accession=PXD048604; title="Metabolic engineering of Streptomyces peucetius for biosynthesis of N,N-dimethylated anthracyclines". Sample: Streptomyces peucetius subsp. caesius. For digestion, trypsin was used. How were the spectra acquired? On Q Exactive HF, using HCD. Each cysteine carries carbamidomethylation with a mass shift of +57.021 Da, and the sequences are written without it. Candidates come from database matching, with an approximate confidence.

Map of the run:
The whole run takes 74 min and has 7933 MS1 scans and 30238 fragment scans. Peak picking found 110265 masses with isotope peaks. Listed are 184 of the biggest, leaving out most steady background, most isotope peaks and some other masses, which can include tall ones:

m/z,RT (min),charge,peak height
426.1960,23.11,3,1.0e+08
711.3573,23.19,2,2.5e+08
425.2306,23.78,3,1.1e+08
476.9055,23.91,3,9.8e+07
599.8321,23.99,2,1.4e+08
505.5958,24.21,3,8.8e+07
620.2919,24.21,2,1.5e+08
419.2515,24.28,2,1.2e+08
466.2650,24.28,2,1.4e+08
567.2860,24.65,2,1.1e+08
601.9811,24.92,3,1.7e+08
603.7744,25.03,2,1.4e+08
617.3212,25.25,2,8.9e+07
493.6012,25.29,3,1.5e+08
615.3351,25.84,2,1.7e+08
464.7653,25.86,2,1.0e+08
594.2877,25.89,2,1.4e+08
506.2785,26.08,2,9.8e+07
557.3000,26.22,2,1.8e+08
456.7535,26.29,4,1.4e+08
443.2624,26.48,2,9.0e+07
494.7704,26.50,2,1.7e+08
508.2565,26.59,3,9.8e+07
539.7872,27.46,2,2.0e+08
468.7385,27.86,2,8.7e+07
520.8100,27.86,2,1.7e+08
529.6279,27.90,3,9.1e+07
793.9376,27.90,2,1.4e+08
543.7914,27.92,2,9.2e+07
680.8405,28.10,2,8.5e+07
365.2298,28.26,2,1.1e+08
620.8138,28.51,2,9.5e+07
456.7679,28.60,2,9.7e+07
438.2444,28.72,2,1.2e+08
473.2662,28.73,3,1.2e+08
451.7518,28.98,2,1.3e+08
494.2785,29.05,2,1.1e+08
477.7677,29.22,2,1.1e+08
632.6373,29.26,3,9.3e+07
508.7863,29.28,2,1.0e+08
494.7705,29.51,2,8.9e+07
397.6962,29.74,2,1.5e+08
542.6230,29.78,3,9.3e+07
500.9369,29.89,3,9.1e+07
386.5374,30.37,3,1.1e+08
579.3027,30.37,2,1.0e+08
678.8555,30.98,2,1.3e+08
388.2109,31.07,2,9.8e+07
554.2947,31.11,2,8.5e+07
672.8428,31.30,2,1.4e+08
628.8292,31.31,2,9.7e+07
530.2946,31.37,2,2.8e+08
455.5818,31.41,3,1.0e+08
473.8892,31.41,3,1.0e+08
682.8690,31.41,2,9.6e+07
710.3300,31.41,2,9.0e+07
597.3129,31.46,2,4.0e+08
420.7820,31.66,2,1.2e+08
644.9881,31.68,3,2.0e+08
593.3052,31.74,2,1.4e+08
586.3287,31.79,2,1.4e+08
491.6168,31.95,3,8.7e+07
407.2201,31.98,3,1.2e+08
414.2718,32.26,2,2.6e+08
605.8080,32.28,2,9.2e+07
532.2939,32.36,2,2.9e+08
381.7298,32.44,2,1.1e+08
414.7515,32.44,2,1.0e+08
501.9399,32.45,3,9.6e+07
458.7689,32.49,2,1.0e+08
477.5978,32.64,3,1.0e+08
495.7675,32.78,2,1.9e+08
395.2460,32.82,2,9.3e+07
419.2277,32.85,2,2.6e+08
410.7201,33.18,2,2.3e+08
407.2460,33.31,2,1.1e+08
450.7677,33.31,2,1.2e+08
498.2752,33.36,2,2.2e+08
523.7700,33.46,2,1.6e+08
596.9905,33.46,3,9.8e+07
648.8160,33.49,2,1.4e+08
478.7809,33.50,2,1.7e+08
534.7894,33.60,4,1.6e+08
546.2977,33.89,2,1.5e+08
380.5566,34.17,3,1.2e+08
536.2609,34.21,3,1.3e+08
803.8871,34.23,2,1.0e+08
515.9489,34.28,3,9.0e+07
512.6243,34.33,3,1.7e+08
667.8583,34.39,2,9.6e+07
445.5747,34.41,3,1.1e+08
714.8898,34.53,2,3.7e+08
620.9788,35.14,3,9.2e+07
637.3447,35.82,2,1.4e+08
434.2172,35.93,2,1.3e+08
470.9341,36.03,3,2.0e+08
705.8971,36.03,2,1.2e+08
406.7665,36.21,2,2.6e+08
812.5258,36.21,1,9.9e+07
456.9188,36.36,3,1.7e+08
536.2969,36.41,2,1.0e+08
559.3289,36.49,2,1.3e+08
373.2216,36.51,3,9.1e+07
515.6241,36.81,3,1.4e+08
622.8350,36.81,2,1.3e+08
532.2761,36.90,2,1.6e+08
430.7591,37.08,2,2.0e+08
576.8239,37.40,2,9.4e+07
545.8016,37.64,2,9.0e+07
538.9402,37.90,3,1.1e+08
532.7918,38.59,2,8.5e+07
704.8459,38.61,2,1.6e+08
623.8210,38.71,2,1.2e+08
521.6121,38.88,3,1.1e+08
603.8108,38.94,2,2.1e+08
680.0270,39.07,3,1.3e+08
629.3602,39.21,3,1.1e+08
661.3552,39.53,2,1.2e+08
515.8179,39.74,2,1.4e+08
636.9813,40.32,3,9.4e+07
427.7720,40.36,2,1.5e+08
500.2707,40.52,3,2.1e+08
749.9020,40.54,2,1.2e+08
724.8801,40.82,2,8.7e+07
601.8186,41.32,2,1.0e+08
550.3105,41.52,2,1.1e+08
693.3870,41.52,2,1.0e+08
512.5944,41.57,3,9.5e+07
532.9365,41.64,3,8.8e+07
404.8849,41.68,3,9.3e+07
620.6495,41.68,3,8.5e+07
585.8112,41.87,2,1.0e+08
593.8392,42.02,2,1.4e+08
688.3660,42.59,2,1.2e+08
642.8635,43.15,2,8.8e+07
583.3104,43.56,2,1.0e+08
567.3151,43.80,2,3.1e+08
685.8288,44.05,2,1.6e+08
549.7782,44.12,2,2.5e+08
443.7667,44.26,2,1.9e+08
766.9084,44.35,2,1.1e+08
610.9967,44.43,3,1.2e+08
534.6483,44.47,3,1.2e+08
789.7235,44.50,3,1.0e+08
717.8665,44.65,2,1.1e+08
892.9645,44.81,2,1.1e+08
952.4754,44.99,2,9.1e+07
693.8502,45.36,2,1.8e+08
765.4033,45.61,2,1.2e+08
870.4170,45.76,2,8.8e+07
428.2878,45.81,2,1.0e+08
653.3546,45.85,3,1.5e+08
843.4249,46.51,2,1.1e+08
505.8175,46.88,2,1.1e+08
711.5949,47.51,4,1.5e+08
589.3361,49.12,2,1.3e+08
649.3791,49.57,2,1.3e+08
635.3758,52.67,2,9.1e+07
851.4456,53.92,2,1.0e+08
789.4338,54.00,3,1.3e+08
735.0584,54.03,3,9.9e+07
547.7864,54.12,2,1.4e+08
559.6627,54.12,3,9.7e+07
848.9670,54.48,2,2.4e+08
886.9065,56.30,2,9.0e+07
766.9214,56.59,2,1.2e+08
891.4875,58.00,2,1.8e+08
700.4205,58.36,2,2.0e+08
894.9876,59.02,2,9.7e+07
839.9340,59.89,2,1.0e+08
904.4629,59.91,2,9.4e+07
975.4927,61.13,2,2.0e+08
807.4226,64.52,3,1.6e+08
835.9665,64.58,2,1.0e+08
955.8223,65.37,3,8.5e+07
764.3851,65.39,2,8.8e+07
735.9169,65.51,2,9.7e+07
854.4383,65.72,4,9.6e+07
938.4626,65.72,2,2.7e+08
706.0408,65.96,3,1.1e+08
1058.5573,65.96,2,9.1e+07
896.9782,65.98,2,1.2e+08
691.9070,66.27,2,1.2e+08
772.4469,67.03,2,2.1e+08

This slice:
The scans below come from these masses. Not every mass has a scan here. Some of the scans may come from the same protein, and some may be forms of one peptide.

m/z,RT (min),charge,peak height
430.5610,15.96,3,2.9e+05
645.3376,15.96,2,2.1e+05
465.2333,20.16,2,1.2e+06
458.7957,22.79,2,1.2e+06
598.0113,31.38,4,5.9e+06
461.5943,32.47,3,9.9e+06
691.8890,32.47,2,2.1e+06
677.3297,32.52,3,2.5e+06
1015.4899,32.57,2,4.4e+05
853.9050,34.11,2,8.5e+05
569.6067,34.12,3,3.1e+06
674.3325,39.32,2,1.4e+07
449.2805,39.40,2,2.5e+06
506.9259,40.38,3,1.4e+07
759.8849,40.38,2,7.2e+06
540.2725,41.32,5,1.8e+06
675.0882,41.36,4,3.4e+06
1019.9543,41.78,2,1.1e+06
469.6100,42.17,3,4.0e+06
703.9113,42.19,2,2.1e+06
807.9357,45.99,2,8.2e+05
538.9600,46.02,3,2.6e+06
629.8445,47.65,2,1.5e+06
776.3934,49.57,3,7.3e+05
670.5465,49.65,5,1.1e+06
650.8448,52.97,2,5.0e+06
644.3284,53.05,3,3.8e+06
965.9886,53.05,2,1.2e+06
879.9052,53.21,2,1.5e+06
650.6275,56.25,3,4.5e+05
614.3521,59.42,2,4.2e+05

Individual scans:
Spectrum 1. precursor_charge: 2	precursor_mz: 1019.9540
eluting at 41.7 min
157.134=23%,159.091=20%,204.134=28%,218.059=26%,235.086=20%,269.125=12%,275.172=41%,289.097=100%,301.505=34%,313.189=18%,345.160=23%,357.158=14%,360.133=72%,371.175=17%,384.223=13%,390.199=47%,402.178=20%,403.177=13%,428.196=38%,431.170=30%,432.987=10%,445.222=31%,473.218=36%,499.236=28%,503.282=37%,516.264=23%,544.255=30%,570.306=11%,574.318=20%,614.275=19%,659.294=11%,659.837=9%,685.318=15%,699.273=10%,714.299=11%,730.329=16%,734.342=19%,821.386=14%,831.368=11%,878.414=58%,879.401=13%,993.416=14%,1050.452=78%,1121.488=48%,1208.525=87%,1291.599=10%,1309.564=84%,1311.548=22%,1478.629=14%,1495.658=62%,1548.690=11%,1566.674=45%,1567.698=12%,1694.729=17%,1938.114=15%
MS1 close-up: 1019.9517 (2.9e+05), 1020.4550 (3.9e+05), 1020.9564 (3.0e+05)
Putative peptide: ALCGAAWTSAGDGSCALDAGK, 0.99
Assigned peaks: 157.134 -> a2, 159.091 -> W immonium, 204.134 -> y2, 218.059 -> int. CG, 275.172 -> y3, 289.097 -> int. CGA, 345.160 -> b3, 360.133 -> int. CGAA, 390.199 -> y4, 402.178 -> b4, 445.222 -> a5, 473.218 -> b5, 503.282 -> y5, 544.255 -> b6, 574.318 -> y6, 730.329 -> b7, 734.342 -> y7, 821.386 -> y8, 831.368 -> b8, 878.414 -> y9, 993.416 -> y10, 1050.452 -> y11, 1121.488 -> y12, 1208.525 -> y13, 1309.564 -> y14, 1478.629 -> y15-17, 1495.658 -> y15, 1548.690 -> y16-18, 1566.674 -> y16, 1694.729 -> y18

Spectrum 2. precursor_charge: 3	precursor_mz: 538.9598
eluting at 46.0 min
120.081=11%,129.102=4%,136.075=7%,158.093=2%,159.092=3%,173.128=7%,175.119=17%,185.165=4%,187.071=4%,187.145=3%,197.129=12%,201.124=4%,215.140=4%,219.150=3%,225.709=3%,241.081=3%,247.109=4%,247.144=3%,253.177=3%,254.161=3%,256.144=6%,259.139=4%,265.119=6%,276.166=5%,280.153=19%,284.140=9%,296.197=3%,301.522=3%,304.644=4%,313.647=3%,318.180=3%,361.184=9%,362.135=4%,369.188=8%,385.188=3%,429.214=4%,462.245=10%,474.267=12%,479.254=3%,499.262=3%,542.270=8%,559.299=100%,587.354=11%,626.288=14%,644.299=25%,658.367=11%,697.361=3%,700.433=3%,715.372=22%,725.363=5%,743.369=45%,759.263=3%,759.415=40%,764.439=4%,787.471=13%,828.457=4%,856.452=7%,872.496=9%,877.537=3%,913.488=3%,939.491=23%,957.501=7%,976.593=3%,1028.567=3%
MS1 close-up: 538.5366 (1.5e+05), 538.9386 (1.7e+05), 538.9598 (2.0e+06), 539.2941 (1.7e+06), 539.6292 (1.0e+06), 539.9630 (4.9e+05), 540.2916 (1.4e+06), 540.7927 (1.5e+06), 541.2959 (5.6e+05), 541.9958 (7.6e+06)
Putative peptide: RPDSTSVITVPWTR, 0.99
Assigned peaks: 158.093 -> y1-17, 159.092 -> W immonium, 173.128 -> int. TV-28, 175.119 -> y1, 187.145 -> int. IT-28, 197.129 -> int. VP, 201.124 -> int. TV, 215.140 -> int. IT, 254.161 -> b2, 256.144 -> int. PW-28, 259.139 -> y2-17, 276.166 -> y2, 280.153 -> y4^2, 284.140 -> int. PW, 313.647 -> b6-18^2, 369.188 -> b3, 385.188 -> int. PWT, 462.245 -> y3, 479.254 -> b9^2, 542.270 -> y4-17, 559.299 -> y4, 626.288 -> b6-18, 644.299 -> b6, 658.367 -> y5, 715.372 -> a7, 725.363 -> b7-18, 743.369 -> b7, 759.415 -> y6, 828.457 -> a8, 856.452 -> b8, 872.496 -> y7, 939.491 -> b9-18, 957.501 -> b9

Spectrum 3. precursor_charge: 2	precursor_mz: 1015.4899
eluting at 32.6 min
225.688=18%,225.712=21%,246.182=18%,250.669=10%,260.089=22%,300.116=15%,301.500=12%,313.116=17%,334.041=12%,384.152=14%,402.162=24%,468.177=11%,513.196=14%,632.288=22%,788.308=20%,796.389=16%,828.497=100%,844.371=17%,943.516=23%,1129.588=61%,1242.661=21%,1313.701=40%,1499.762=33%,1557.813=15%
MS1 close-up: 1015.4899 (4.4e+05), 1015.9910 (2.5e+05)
Putative peptide: SGDAAEGEAIADDPERTVVK, 0.90
Assigned peaks: 246.182 -> y2, 260.089 -> b3, 313.116 -> b4-18, 384.152 -> b5-18, 402.162 -> b5, 513.196 -> b6-18, 788.308 -> b9, 828.497 -> y7, 943.516 -> y8, 1129.588 -> y10, 1242.661 -> y11, 1313.701 -> y12, 1499.762 -> y14

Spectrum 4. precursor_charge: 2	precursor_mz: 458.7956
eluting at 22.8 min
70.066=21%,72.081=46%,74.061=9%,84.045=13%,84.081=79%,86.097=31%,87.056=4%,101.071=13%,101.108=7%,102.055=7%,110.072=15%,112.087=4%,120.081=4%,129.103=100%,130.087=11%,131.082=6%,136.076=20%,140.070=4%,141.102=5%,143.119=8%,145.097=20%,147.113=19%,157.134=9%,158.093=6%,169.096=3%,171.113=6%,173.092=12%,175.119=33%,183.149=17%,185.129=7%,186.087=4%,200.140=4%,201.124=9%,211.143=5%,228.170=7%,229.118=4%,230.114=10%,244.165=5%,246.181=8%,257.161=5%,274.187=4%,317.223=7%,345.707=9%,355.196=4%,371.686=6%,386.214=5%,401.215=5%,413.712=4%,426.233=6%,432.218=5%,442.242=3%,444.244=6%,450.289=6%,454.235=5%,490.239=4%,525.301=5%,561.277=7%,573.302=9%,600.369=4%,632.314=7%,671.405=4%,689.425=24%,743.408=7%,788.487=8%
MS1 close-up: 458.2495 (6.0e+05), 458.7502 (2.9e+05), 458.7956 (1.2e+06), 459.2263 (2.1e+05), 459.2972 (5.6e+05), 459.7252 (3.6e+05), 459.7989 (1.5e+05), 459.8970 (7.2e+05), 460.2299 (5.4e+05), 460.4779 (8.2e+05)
Putative peptide: KVSATIAVK, 0.99
Protein: VOC family protein (OGH68_31255, A0ABY6IER7)
Assigned peaks: 72.081 -> V immonium, 74.061 -> T immonium, 84.081 -> K-17 immonium, 86.097 -> L/I immonium, 101.108 -> a1, 129.103 -> y1-18, 130.087 -> y1-17, 147.113 -> y1, 211.143 -> b2-17, 228.170 -> b2, 246.181 -> y2, 317.223 -> y3, 450.289 -> precursor-17^2, 600.369 -> b6, 671.405 -> b7, 689.425 -> y7, 788.487 -> y8

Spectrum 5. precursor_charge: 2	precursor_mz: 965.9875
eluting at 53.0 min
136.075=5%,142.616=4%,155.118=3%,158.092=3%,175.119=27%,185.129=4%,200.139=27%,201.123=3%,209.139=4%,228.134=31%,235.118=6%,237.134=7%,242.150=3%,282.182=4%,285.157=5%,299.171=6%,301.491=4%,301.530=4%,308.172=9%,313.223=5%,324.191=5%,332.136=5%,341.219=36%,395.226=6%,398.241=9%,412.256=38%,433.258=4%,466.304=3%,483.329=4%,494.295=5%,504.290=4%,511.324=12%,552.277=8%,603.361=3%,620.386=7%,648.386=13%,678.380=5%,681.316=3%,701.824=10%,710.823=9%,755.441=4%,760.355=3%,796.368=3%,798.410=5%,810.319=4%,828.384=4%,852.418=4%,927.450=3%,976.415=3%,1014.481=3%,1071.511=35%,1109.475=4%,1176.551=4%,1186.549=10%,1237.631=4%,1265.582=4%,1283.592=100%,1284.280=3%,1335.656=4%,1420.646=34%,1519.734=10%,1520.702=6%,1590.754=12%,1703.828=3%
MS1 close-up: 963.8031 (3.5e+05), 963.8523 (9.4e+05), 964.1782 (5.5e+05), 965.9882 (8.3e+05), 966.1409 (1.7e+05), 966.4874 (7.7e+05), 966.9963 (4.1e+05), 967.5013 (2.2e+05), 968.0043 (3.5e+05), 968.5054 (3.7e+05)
Putative peptide: NLIAVHPDGSVFEYVDR, 0.99
Protein: VOC family protein (OGH68_31255, A0ABY6IER7)
Assigned peaks: 136.075 -> Y immonium, 158.092 -> y1-17, 175.119 -> y1, 185.129 -> int. IA, 200.139 -> a2, 209.139 -> int. VH-28, 228.134 -> b2, 235.118 -> int. HP, 237.134 -> int. VH, 308.172 -> int. AVH, 313.223 -> a3, 324.191 -> b3-17, 341.219 -> b3, 395.226 -> b4-17, 412.256 -> b4, 483.329 -> a5, 494.295 -> b5-17, 511.324 -> b5, 552.277 -> y4, 620.386 -> a6, 648.386 -> b6, 681.316 -> y5, 701.824 -> y12-18^2, 710.823 -> y12^2, 760.355 -> y13^2, 828.384 -> y6, 852.418 -> y15^2, 927.450 -> y7, 1014.481 -> y8, 1071.511 -> y9, 1186.549 -> y10, 1265.582 -> y11-18, 1283.592 -> y11, 1420.646 -> y12, 1519.734 -> y13, 1590.754 -> y14, 1703.828 -> y15

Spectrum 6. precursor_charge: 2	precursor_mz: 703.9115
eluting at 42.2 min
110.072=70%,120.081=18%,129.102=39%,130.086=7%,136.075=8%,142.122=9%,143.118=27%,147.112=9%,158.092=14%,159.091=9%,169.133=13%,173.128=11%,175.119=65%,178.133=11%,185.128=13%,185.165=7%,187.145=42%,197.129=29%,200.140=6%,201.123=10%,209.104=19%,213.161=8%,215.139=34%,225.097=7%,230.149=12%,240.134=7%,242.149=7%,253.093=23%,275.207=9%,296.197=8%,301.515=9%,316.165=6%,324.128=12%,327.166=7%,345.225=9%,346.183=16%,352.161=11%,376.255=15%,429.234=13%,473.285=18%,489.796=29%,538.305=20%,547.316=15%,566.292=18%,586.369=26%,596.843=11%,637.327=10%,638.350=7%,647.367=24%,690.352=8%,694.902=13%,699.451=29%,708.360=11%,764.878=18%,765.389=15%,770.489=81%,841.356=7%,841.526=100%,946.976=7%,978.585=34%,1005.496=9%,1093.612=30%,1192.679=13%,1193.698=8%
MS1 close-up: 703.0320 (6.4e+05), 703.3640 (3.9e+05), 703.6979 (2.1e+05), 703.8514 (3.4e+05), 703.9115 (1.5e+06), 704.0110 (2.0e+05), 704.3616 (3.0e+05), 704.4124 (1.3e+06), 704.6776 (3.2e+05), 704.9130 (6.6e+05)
Putative peptide: ITVDHAALIQGLR, 0.99
Assigned peaks: 110.072 -> H immonium, 158.092 -> y1-17, 173.128 -> int. TV-28, 175.119 -> y1, 185.128 -> int. AL, 187.145 -> a2, 197.129 -> b2-18, 201.123 -> int. TV, 209.104 -> int. HA, 215.139 -> b2, 225.097 -> int. DH-28, 242.149 -> int. IQ, 253.093 -> int. DH, 296.197 -> b3-18, 324.128 -> int. DHA, 345.225 -> y3, 352.161 -> int. VDH, 429.234 -> b4, 473.285 -> y4, 489.796 -> y9^2, 538.305 -> y10-18^2, 566.292 -> b5, 586.369 -> y5, 596.843 -> y11^2, 637.327 -> b6, 647.367 -> y12^2, 690.352 -> b7-18, 694.902 -> precursor-18^2, 699.451 -> y6, 770.489 -> y7, 841.526 -> y8, 978.585 -> y9, 1093.612 -> y10, 1192.679 -> y11

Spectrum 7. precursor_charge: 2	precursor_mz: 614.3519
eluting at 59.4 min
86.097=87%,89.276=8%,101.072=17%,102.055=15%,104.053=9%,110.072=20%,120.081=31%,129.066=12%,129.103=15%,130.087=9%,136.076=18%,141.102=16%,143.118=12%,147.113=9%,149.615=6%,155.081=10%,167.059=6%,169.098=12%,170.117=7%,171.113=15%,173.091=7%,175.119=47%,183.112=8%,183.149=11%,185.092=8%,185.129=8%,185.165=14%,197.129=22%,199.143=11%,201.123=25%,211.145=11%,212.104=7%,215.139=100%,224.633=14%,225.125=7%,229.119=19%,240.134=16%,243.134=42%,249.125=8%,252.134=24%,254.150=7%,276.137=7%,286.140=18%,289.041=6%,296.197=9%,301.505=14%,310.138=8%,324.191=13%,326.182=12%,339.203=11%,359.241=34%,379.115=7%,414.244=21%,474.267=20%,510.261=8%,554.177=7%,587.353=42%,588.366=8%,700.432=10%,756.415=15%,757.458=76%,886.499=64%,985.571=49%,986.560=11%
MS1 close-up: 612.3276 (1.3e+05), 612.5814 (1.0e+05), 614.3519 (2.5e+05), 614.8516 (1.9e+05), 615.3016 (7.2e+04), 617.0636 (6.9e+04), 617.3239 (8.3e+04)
Putative peptide: EIVEGILDLAR, 0.99
Assigned peaks: 86.097 -> L/I immonium, 102.055 -> a1, 143.118 -> int. GI-28, 171.113 -> int. GI, 175.119 -> y1, 185.129 -> int. LA, 201.123 -> int. VE-28, 215.139 -> a2, 225.125 -> b2-18, 229.119 -> int. VE, 243.134 -> b2, 286.140 -> int. VEG, 324.191 -> b3-18, 359.241 -> y3, 474.267 -> y4, 510.261 -> b5-18, 587.353 -> y5, 700.432 -> y6, 757.458 -> y7, 886.499 -> y8, 985.571 -> y9

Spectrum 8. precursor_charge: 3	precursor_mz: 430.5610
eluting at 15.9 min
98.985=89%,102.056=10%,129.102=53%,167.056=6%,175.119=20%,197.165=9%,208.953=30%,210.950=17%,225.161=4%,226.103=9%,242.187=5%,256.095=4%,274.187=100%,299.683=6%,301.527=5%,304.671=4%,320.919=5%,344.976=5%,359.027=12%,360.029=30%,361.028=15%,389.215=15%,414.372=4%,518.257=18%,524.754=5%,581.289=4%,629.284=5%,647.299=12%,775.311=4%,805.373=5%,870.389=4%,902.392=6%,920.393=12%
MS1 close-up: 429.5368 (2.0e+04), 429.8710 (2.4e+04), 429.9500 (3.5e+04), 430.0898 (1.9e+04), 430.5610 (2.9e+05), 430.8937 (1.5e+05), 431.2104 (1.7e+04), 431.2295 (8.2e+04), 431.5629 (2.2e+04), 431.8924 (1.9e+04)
Putative peptide: KIKDGTEEDVR, 0.99
Assigned peaks: 102.056 -> E immonium, 175.119 -> y1, 225.161 -> b2-17, 242.187 -> b2, 274.187 -> y2, 389.215 -> y3, 518.257 -> y4, 524.754 -> y9^2, 581.289 -> y10^2, 629.284 -> y5-18, 647.299 -> y5, 805.373 -> y7, 902.392 -> y8-18, 920.393 -> y8

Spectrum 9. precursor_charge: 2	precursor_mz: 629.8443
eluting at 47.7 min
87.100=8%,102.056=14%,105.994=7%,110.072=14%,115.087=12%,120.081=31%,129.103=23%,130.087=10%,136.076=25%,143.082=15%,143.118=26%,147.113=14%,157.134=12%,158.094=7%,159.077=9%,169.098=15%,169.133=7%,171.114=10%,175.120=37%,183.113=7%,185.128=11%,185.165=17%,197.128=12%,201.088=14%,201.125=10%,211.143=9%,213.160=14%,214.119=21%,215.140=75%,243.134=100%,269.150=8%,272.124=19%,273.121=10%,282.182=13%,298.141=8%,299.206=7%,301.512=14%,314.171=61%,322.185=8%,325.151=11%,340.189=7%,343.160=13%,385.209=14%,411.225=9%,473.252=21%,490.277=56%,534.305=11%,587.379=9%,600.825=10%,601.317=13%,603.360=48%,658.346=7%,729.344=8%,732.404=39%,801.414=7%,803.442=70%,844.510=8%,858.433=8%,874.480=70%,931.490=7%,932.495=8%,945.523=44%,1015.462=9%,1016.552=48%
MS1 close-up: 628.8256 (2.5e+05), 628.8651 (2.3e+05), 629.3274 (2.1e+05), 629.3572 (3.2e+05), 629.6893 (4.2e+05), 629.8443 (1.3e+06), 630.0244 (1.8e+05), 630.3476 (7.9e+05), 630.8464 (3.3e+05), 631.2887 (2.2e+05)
Putative peptide: LEAAAAELPAFR, 0.99
Assigned peaks: 102.056 -> E immonium, 115.087 -> int. AA-28, 120.081 -> F immonium, 143.082 -> int. AA, 158.094 -> y1-17, 169.098 -> int. PA, 175.120 -> y1, 201.088 -> int. EA, 211.143 -> int. LP, 214.119 -> int. AAA, 215.140 -> a2, 243.134 -> b2, 272.124 -> int. EAA, 282.182 -> int. LPA, 314.171 -> b3, 322.185 -> y2, 340.189 -> int. ELP, 343.160 -> int. EAAA, 385.209 -> b4, 411.225 -> int. AELP, 490.277 -> y4, 603.360 -> y5, 732.404 -> y6, 803.442 -> y7, 874.480 -> y8, 945.523 -> y9, 1016.552 -> y10

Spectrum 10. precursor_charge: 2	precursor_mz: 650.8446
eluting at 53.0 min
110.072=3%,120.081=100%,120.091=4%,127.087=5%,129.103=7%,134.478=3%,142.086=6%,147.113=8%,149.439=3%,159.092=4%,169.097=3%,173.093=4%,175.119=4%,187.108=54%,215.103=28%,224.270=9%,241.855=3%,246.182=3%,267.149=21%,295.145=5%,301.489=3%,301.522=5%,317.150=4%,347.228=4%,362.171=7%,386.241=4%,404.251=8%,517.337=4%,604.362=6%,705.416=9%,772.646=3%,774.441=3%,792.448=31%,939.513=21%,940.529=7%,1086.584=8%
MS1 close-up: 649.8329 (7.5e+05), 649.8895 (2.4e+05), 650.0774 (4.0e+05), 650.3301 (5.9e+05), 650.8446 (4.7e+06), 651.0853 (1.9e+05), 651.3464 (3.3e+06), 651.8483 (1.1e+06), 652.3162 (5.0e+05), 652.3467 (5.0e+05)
Putative peptide: DVFFSTSLGTVK, 0.99
Assigned peaks: 120.081 -> F immonium, 129.103 -> y1-18, 147.113 -> y1, 187.108 -> a2, 215.103 -> b2, 246.182 -> y2, 267.149 -> int. FF-28, 295.145 -> int. FF, 347.228 -> y3, 362.171 -> b3, 386.241 -> y4-18, 404.251 -> y4, 517.337 -> y5, 604.362 -> y6, 705.416 -> y7, 774.441 -> y8-18, 792.448 -> y8, 939.513 -> y9, 1086.584 -> y10

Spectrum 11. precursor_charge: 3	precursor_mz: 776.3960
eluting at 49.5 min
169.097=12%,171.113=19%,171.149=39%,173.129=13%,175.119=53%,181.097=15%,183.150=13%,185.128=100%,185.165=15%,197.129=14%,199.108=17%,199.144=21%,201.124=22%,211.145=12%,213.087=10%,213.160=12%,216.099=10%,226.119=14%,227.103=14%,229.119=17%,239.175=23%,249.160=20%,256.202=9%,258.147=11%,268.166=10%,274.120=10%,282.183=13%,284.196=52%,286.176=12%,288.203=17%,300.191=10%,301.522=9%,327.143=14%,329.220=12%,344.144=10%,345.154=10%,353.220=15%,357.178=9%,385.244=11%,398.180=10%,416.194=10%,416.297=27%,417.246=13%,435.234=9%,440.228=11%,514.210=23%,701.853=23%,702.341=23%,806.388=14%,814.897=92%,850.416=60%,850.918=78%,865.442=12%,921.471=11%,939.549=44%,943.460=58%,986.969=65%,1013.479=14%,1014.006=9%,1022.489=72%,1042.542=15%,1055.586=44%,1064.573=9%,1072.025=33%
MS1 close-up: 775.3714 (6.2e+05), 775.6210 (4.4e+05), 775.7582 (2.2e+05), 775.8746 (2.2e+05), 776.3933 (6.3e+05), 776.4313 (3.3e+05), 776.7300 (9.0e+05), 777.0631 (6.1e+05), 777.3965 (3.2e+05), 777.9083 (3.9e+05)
Putative peptide: ALVASWAPESAEEVGRQELER, 0.90
Assigned peaks: 169.097 -> int. AP, 171.113 -> int. VA, 175.119 -> y1, 185.128 -> b2, 185.165 -> int. LV-28, 199.108 -> int. PE-28, 201.124 -> int. EV-28, 213.160 -> int. LV, 227.103 -> int. PE, 229.119 -> int. EV, 256.202 -> a3, 258.147 -> int. VAS, 274.120 -> int. SW, 284.196 -> b3, 327.143 -> int. ASW-18, 345.154 -> int. ASW, 416.194 -> int. ASWA, 417.246 -> y3, 435.234 -> y7-18^2, 701.853 -> y12^2, 806.388 -> y14-17^2, 814.897 -> y14^2, 850.416 -> y15^2, 850.918 -> y15^2 iso1, 943.460 -> y16^2, 986.969 -> y17^2, 1013.479 -> y18-18^2, 1022.489 -> y18^2, 1072.025 -> y19^2

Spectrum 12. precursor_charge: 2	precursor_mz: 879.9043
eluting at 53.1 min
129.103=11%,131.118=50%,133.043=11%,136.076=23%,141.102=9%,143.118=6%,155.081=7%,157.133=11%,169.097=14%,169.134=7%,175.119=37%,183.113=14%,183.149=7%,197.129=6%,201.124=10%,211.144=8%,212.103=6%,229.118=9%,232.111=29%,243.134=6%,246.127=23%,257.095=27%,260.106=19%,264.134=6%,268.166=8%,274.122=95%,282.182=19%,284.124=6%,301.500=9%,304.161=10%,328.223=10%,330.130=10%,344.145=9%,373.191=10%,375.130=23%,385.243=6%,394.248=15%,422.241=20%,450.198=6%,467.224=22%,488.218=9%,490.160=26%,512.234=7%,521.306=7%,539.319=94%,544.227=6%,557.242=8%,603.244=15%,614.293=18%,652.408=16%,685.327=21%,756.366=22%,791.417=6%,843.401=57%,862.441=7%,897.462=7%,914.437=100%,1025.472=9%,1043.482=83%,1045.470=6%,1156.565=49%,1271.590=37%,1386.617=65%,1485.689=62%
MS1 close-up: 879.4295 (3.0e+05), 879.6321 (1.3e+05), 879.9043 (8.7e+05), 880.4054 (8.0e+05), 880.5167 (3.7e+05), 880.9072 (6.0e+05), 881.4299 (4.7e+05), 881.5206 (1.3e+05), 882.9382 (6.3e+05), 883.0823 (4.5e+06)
Putative peptide: ICVDDLEASAAFYER, 0.99
Protein: VOC family protein (OGH68_31255, A0ABY6IER7)
Assigned peaks: 133.043 -> C(cam) immonium, 136.076 -> Y immonium, 175.119 -> y1, 201.124 -> int. DL-28, 229.118 -> int. DL, 232.111 -> int. CV-28, 243.134 -> int. LE, 246.127 -> a2, 260.106 -> int. CV, 274.122 -> b2, 304.161 -> y2, 330.130 -> int. VDD, 344.145 -> int. DDL, 373.191 -> b3, 450.198 -> y3-17, 467.224 -> y3, 488.218 -> b4, 490.160 -> int. CVDD, 603.244 -> b5, 614.293 -> y4, 685.327 -> y5, 756.366 -> y6, 843.401 -> y7, 914.437 -> y8, 1025.472 -> y9-18, 1043.482 -> y9, 1156.565 -> y10, 1271.590 -> y11, 1386.617 -> y12, 1485.689 -> y13

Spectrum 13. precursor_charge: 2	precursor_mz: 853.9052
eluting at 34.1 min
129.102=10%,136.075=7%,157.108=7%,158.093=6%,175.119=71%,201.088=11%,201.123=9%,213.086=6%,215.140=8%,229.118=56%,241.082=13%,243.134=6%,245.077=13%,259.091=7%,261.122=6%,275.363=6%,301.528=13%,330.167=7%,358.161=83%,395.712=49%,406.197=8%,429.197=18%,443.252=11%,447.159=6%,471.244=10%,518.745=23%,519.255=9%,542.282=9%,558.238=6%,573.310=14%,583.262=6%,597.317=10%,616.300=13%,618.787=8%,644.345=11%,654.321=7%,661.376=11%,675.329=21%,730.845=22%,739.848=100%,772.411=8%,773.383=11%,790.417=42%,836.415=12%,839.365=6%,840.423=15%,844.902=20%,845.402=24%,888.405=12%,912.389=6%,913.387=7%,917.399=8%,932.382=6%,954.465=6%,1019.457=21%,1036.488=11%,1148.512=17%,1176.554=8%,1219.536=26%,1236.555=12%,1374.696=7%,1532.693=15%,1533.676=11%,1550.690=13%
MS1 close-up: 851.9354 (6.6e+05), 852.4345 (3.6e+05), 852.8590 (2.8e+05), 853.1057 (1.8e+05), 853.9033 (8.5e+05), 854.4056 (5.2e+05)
Putative peptide: LDEIAEMDEASATRR, 0.99
Assigned peaks: 157.108 -> y1-18, 158.093 -> y1-17, 175.119 -> y1, 201.088 -> int. AE, 201.123 -> a2, 215.140 -> int. EI-28, 229.118 -> b2, 243.134 -> int. EI, 245.077 -> int. DE, 330.167 -> a3, 358.161 -> b3, 395.712 -> y7^2, 429.197 -> int. DEIA, 443.252 -> a4, 471.244 -> b4, 518.745 -> y9^2, 542.282 -> b5, 573.310 -> y5-17, 583.262 -> y10^2, 618.787 -> y11^2, 644.345 -> y6-17, 661.376 -> y6, 675.329 -> y12^2, 730.845 -> y13-18^2, 739.848 -> y13^2, 772.411 -> y7-18, 773.383 -> y7-17, 790.417 -> y7, 844.902 -> precursor-18^2, 845.402 -> precursor-17^2, 888.405 -> y8-17, 917.399 -> b8, 1019.457 -> y9-17, 1036.488 -> y9, 1148.512 -> y10-17, 1219.536 -> y11-17, 1236.555 -> y11, 1532.693 -> b14

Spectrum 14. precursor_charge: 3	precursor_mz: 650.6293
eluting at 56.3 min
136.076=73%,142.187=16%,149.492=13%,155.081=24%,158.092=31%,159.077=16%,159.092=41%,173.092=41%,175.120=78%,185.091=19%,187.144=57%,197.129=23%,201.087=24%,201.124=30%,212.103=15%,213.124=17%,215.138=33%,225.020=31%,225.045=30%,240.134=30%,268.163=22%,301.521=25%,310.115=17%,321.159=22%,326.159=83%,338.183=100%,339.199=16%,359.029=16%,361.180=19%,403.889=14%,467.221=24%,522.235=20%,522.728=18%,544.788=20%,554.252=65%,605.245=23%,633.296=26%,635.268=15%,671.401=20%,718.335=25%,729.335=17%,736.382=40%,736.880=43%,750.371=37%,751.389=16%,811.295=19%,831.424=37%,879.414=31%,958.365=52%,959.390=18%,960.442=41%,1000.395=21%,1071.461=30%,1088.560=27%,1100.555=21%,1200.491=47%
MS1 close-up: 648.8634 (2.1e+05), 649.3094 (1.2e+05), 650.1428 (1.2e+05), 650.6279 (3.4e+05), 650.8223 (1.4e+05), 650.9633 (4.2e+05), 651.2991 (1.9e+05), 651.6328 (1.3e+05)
Putative peptide: AEN(deam)GHWDFLEVPSEYR, 0.90
Assigned peaks: 136.076 -> Y immonium, 158.092 -> y1-17, 159.092 -> W immonium, 173.092 -> a2, 175.120 -> y1, 185.091 -> int. PS, 197.129 -> int. VP, 201.087 -> b2, 310.115 -> int. N(deam)GH, 321.159 -> y2-17, 326.159 -> y5^2, 338.183 -> y2, 467.221 -> y3, 554.252 -> y4, 633.296 -> y5-18, 750.371 -> y6, 811.295 -> b7, 879.414 -> y7, 958.365 -> b8, 1071.461 -> b9, 1200.491 -> b10

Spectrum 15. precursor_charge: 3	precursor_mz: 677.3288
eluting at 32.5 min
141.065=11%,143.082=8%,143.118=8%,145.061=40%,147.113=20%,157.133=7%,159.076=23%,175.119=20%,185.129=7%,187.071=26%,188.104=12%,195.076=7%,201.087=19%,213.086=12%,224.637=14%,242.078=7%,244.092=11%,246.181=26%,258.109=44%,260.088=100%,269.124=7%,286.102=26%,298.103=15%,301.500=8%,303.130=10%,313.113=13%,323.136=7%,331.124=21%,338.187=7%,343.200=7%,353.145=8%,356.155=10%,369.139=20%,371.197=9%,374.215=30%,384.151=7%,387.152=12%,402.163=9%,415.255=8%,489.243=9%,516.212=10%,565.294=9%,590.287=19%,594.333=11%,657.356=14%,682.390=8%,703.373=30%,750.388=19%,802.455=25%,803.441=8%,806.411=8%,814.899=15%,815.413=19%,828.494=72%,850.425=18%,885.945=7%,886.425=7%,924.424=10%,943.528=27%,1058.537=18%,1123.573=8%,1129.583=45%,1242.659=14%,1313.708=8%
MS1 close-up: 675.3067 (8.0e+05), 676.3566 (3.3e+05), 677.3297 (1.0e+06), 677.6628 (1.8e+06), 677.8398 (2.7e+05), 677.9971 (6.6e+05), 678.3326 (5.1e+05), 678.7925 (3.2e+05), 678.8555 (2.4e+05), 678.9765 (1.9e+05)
Same neutral mass as scan 3, at another charge and at about the same time. Recurring here: that scan's b3, b5, y2, y7, y8, y10, y11 and y12.
Putative peptide: SGDAAEGEAIADDPERTVVK, 0.99
Assigned peaks: 143.082 -> int. AA, 145.061 -> b2, 147.113 -> y1, 157.133 -> int. AI-28, 159.076 -> int. DA-28, 185.129 -> int. AI, 187.071 -> int. DA, 201.087 -> int. AE, 213.086 -> int. DP, 242.078 -> b3-18, 244.092 -> int. GDA, 246.181 -> y2, 258.109 -> int. DAA, 260.088 -> b3, 303.130 -> a4, 313.113 -> b4-18, 331.124 -> b4, 384.151 -> b5-18, 387.152 -> int. DAAE, 402.163 -> b5, 565.294 -> y10^2, 657.356 -> y12^2, 682.390 -> int. PERTVV, 750.388 -> y14^2, 814.899 -> y15^2, 828.494 -> y7, 850.425 -> y16^2, 885.945 -> y17^2, 943.528 -> y8, 1058.537 -> y9, 1129.583 -> y10, 1242.659 -> y11, 1313.708 -> y12

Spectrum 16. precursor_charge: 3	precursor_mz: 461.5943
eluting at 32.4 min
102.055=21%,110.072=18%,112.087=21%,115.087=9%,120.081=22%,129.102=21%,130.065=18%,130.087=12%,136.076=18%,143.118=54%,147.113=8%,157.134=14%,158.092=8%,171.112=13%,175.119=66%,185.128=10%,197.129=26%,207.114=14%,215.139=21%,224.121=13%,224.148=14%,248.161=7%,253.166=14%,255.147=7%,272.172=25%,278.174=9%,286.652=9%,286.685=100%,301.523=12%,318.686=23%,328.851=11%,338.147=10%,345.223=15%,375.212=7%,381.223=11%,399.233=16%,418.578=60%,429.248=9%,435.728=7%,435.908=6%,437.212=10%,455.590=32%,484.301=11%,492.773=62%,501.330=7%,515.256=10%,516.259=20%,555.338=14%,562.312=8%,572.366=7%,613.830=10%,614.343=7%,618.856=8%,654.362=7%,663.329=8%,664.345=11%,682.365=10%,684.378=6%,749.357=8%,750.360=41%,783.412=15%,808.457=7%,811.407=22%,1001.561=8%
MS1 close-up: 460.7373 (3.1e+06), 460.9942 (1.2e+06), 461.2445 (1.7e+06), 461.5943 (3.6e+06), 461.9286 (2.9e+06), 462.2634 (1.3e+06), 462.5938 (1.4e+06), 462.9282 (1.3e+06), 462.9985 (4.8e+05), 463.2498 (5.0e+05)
Putative peptide: ELRPWEAGIRR, 0.99
Assigned peaks: 102.055 -> a1, 112.087 -> R-17 immonium, 143.118 -> int. GI-28, 158.092 -> y1-17, 171.112 -> int. GI, 175.119 -> y1, 215.139 -> a2, 278.174 -> y5-17^2, 286.685 -> y5^2, 328.851 -> y8^3, 381.223 -> b3-18, 399.233 -> b3, 418.578 -> y10^3, 435.728 -> y7-17^2, 455.590 -> precursor-18^3, 484.301 -> y4-17, 492.773 -> y8^2, 501.330 -> y4, 555.338 -> y5-17, 562.312 -> y9-17^2, 572.366 -> y5, 618.856 -> y10-17^2, 664.345 -> b5-18, 682.365 -> b5, 684.378 -> y6-17, 783.412 -> a6, 811.407 -> b6

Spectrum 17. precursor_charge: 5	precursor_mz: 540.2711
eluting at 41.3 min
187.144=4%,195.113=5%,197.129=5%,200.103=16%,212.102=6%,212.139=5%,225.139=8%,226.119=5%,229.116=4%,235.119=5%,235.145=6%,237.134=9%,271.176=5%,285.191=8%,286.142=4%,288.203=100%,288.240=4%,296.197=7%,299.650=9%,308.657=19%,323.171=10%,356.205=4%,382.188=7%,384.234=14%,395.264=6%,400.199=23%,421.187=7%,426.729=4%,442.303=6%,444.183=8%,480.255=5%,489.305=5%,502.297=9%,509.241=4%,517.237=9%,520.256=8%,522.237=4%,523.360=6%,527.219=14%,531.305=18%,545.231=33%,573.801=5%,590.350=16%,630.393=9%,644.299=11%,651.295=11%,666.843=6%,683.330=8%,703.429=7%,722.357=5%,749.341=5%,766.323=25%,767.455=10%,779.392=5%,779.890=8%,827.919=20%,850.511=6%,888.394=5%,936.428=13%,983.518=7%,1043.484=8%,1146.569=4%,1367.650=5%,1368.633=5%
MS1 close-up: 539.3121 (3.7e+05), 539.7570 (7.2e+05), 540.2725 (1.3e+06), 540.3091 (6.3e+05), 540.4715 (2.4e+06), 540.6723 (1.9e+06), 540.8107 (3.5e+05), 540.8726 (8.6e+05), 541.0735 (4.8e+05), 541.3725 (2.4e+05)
Putative peptide: DGRDTVYVHPPQWYTDHKVDLR, 0.99
Assigned peaks: 195.113 -> int. PP, 226.119 -> int. PQ, 229.116 -> int. DL, 235.119 -> int. HP, 237.134 -> int. VH, 271.176 -> y2-17, 288.203 -> y2, 323.171 -> int. PPQ, 384.234 -> y6^2, 400.199 -> int. YVH, 444.183 -> b4, 480.255 -> int. DHKV, 502.297 -> y4, 517.237 -> a5, 527.219 -> b5-18, 545.231 -> b5, 573.801 -> y9^2, 630.393 -> y5, 644.299 -> b6, 666.843 -> y10^2, 683.330 -> b12^2, 722.357 -> y11-17^2, 767.455 -> y6, 779.392 -> y12^2, 779.890 -> y12^2 iso1, 827.919 -> y13^2, 983.518 -> y8, 1043.484 -> b9

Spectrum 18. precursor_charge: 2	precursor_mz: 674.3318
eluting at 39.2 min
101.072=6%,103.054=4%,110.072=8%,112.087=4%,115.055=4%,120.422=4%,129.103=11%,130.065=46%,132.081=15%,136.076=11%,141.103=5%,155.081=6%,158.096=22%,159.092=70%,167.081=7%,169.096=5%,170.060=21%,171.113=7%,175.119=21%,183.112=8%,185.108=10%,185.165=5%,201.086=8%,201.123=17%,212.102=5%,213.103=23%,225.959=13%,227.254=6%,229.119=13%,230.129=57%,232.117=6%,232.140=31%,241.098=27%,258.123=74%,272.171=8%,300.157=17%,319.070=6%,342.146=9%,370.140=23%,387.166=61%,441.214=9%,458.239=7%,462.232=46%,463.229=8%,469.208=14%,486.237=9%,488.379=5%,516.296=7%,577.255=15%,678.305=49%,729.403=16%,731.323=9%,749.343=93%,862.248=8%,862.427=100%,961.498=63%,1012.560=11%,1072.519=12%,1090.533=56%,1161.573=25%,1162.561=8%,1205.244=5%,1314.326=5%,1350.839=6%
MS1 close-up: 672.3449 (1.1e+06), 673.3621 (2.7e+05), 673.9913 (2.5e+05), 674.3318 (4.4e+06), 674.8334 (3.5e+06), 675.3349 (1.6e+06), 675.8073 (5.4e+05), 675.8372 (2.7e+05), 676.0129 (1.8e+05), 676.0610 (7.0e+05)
Putative peptide: WAEVLATDTEGR, 0.99
Assigned peaks: 112.087 -> R-17 immonium, 159.092 -> W immonium, 175.119 -> y1, 201.086 -> int. AE, 201.123 -> int. EV-28, 229.119 -> int. EV, 230.129 -> a2, 232.140 -> y2, 258.123 -> b2, 300.157 -> int. AEV, 387.166 -> b3, 458.239 -> a4, 462.232 -> y4, 486.237 -> b4, 577.255 -> y5, 678.305 -> y6, 749.343 -> y7, 862.427 -> y8, 961.498 -> y9, 1072.519 -> y10-18, 1090.533 -> y10, 1161.573 -> y11

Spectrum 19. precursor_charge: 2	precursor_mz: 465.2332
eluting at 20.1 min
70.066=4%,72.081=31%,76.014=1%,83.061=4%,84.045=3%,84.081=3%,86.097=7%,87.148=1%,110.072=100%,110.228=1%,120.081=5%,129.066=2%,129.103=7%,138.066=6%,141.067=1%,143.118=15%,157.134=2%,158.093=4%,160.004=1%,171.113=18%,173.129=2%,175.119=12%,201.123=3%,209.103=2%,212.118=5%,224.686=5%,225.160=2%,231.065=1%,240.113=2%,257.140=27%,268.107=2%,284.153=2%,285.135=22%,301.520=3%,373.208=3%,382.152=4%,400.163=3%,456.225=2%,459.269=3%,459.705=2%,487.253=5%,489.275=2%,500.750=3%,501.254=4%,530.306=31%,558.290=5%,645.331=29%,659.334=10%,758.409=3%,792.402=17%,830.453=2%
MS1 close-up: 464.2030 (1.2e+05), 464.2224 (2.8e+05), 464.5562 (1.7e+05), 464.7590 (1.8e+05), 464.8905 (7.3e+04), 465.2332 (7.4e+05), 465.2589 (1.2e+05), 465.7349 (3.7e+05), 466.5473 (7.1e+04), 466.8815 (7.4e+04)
Putative peptide: HFDAGQVR, 0.99
Protein: Roadblock/LC7 domain-containing protein (OGH68_05695, A0ABY6I1Z8)
Assigned peaks: 72.081 -> V immonium, 84.045 -> Q-17 immonium, 110.072 -> H immonium, 120.081 -> F immonium, 129.066 -> int. AG, 158.093 -> y1-17, 175.119 -> y1, 257.140 -> a2, 285.135 -> b2, 382.152 -> b3-18, 400.163 -> b3, 456.225 -> precursor-18^2, 459.269 -> y4, 530.306 -> y5, 645.331 -> y6, 792.402 -> y7
Probably mixed in: VAVTAGGPEK, charge 2, m/z 464.76; its peaks: 171.113 -> b2, 373.208 -> y3, 487.253 -> y5, 558.290 -> y6, 659.334 -> y7, 758.409 -> y8

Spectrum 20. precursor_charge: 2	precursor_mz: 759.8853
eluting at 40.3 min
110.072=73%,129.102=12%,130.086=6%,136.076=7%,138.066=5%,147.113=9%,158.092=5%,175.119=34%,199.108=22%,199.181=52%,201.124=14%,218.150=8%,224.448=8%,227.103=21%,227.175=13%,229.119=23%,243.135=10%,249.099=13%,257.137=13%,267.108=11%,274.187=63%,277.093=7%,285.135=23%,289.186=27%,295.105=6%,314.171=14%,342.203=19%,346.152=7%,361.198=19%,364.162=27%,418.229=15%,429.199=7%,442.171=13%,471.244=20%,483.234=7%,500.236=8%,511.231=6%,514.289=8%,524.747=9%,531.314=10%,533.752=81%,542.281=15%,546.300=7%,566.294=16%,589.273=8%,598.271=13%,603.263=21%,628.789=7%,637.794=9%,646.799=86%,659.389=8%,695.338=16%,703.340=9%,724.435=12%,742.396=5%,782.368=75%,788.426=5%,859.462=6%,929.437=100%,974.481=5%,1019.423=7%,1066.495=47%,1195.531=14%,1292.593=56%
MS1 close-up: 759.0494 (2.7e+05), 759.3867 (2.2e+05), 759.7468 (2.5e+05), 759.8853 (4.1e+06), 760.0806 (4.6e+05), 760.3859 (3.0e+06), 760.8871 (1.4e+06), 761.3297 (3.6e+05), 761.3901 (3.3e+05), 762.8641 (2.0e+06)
Putative peptide: LLPEHFSEYEVR, 0.99
Assigned peaks: 110.072 -> H immonium, 136.076 -> Y immonium, 158.092 -> y1-17, 175.119 -> y1, 199.108 -> int. PE-28, 199.181 -> a2, 201.124 -> int. EV-28, 227.103 -> int. PE, 227.175 -> b2, 229.119 -> int. EV, 249.099 -> int. EH-18, 257.137 -> int. HF-28, 267.108 -> int. EH, 274.187 -> y2, 285.135 -> int. HF, 346.152 -> int. PEH-18, 364.162 -> int. PEH, 511.231 -> int. PEHF, 524.747 -> y8-18^2, 533.752 -> y8^2, 566.294 -> y4, 589.273 -> y9-18^2, 598.271 -> y9^2, 637.794 -> y10-18^2, 646.799 -> y10^2, 695.338 -> y5, 703.340 -> y11^2, 782.368 -> y6, 929.437 -> y7, 1066.495 -> y8, 1195.531 -> y9, 1292.593 -> y10

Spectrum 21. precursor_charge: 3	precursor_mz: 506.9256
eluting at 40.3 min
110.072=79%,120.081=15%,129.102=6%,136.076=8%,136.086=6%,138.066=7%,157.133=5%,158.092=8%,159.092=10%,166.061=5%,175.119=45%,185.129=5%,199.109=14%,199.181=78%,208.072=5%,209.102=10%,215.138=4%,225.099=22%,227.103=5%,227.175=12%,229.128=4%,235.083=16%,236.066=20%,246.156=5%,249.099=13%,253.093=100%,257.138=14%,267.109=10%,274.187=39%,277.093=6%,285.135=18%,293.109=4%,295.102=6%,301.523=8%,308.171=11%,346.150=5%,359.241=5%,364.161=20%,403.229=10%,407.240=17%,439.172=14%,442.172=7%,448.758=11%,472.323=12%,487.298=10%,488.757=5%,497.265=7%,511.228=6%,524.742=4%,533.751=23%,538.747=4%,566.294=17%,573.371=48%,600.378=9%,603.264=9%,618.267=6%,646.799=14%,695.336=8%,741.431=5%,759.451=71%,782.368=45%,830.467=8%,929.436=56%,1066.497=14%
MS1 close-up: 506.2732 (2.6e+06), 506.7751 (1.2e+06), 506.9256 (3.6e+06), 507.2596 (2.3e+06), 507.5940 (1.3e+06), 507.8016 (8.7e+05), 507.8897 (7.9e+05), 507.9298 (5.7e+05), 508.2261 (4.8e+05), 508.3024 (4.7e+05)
The same neutral mass as scan 20, in a different charge state and at about the same time. The peaks in common include scan 20's y2, y4, y5, y6, y7, y8, y8^2 and y10^2.
Putative peptide: LLPEHFSEYEVR, 0.99
Assigned peaks: 110.072 -> H immonium, 120.081 -> F immonium, 136.076 -> Y immonium, 158.092 -> y1-17, 175.119 -> y1, 199.109 -> int. PE-28, 199.181 -> a2, 227.103 -> int. PE, 227.175 -> b2, 249.099 -> int. EH-18, 257.138 -> int. HF-28, 267.109 -> int. EH, 274.187 -> y2, 285.135 -> int. HF, 346.150 -> int. PEH-18, 364.161 -> int. PEH, 403.229 -> y3, 511.228 -> int. PEHF, 524.742 -> y8-18^2, 533.751 -> y8^2, 566.294 -> y4, 646.799 -> y10^2, 695.336 -> y5, 782.368 -> y6, 929.436 -> y7, 1066.497 -> y8

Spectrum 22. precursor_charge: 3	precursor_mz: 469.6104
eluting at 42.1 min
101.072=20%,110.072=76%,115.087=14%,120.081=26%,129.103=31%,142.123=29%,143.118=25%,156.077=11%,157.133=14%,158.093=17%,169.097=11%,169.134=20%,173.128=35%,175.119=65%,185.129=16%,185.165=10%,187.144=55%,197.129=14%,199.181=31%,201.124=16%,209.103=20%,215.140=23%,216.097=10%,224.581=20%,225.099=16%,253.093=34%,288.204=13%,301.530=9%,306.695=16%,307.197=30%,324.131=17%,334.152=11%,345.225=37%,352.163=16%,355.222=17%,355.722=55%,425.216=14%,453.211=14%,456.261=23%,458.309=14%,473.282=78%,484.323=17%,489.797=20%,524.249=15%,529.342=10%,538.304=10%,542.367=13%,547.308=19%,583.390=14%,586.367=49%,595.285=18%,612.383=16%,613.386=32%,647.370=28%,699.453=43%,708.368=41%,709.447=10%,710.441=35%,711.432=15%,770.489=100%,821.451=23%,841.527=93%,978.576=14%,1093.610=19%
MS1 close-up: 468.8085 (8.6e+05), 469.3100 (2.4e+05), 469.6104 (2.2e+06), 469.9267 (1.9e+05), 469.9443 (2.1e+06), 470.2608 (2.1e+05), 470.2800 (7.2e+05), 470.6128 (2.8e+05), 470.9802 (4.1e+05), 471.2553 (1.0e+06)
Same neutral mass as scan 6, in a different charge state and at about the same time. Shared peaks include scan 6's y5, y6, y7, y8, y9, y9^2, y10 and y12^2.
Putative peptide: ITVDHAALIQGLR, 0.99
Assigned peaks: 101.072 -> Q immonium, 110.072 -> H immonium, 157.133 -> int. AL-28, 158.093 -> y1-17, 173.128 -> int. TV-28, 175.119 -> y1, 185.129 -> int. AL, 187.144 -> a2, 197.129 -> b2-18, 201.124 -> int. TV, 209.103 -> int. HA, 215.140 -> b2, 225.099 -> int. DH-28, 253.093 -> int. DH, 288.204 -> y2, 324.131 -> int. DHA, 345.225 -> y3, 352.163 -> int. VDH, 453.211 -> int. TVDH, 456.261 -> y4-17, 473.282 -> y4, 489.797 -> y9^2, 538.304 -> y10-18^2, 547.308 -> y10^2, 586.367 -> y5, 647.370 -> y12^2, 699.453 -> y6, 708.368 -> b7, 770.489 -> y7, 821.451 -> b8, 841.527 -> y8, 978.576 -> y9, 1093.610 -> y10

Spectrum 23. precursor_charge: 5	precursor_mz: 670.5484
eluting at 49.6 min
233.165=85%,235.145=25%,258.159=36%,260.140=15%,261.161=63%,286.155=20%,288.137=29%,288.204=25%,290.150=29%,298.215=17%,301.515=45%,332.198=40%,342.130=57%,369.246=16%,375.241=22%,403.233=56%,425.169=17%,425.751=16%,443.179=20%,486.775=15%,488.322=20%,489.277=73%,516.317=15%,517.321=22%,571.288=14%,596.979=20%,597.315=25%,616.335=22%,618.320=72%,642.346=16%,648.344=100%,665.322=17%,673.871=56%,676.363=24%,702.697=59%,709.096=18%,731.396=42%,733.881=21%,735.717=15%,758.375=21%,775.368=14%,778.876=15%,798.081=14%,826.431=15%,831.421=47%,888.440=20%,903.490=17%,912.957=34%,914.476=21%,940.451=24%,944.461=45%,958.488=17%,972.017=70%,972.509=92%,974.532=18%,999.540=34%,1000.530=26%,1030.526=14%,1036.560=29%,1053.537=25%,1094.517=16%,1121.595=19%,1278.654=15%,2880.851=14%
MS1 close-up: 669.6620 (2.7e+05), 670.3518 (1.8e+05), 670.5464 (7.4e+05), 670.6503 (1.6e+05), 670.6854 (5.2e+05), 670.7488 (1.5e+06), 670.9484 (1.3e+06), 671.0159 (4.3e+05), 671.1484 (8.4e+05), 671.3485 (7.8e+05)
Putative peptide: LFAALPDETWVYPGHGKDTTLGEERPHLAK, 0.99
Assigned peaks: 233.165 -> a2, 261.161 -> b2, 290.150 -> int. FAA, 332.198 -> b3, 342.130 -> int. PDE, 375.241 -> a4, 403.233 -> b4, 425.751 -> y7^2, 443.179 -> int. PDET, 488.322 -> a5, 516.317 -> b5, 596.979 -> y16^3, 597.315 -> y16^3 iso1, 648.344 -> y18^3, 676.363 -> y12^2, 702.697 -> y19^3, 733.881 -> y13^2, 735.717 -> y20^3, 826.431 -> y15^2, 831.421 -> y22^3, 914.476 -> y17-18^2, 958.488 -> b9, 972.017 -> y18^2, 1036.560 -> y9, 1053.537 -> y19^2
Probably mixed in: ALYAEDPKFATALEGSGLR, charge 3, m/z 670.35; its peaks: 288.204 -> y2, 489.277 -> y5, 618.320 -> y6, 888.440 -> b8, 903.490 -> y9, 974.532 -> y10, 1121.595 -> y11

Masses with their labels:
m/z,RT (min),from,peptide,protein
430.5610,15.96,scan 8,KIKDGTEEDVR,-
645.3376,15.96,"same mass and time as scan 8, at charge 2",KIKDGTEEDVR,-
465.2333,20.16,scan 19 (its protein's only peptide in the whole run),HFDAGQVR,Roadblock/LC7 domain-containing protein (A0ABY6I1Z8) (rests on one peptide)
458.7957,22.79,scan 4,KVSATIAVK,VOC family protein (A0ABY6IER7)
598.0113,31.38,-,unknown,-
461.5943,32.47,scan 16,ELRPWEAGIRR,-
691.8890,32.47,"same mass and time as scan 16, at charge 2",ELRPWEAGIRR,-
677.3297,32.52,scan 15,SGDAAEGEAIADDPERTVVK,-
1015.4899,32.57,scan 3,SGDAAEGEAIADDPERTVVK,-
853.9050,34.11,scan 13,LDEIAEMDEASATRR,-
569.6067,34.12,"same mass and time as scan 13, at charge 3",LDEIAEMDEASATRR,-
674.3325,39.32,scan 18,WAEVLATDTEGR,-
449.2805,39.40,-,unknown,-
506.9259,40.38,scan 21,LLPEHFSEYEVR,-
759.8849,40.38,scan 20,LLPEHFSEYEVR,-
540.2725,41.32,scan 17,DGRDTVYVHPPQWYTDHKVDLR,-
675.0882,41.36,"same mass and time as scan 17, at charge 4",DGRDTVYVHPPQWYTDHKVDLR,-
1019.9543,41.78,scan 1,ALCGAAWTSAGDGSCALDAGK,-
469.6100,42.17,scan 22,ITVDHAALIQGLR,-
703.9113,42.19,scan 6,ITVDHAALIQGLR,-
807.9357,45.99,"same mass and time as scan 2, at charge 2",RPDSTSVITVPWTR,-
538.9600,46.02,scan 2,RPDSTSVITVPWTR,-
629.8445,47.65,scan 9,LEAAAAELPAFR,-
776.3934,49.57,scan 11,ALVASWAPESAEEVGRQELER,-
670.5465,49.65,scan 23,LFAALPDETWVYPGHGKDTTLGEERPHLAK,-
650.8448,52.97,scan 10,DVFFSTSLGTVK,-
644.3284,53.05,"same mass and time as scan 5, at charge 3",NLIAVHPDGSVFEYVDR,VOC family protein (A0ABY6IER7)
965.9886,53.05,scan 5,NLIAVHPDGSVFEYVDR,VOC family protein (A0ABY6IER7)
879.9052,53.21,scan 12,ICVDDLEASAAFYER,VOC family protein (A0ABY6IER7)
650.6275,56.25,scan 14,AEN(deam)GHWDFLEVPSEYR,-
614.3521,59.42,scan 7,EIVEGILDLAR,-

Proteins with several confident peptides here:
- Scans 4, 5 and 12: 3 peptides of VOC family protein (OGH68_31255, A0ABY6IER7). These scans cover residues 10-24, 61-69 and 97-113 of its 118 residues.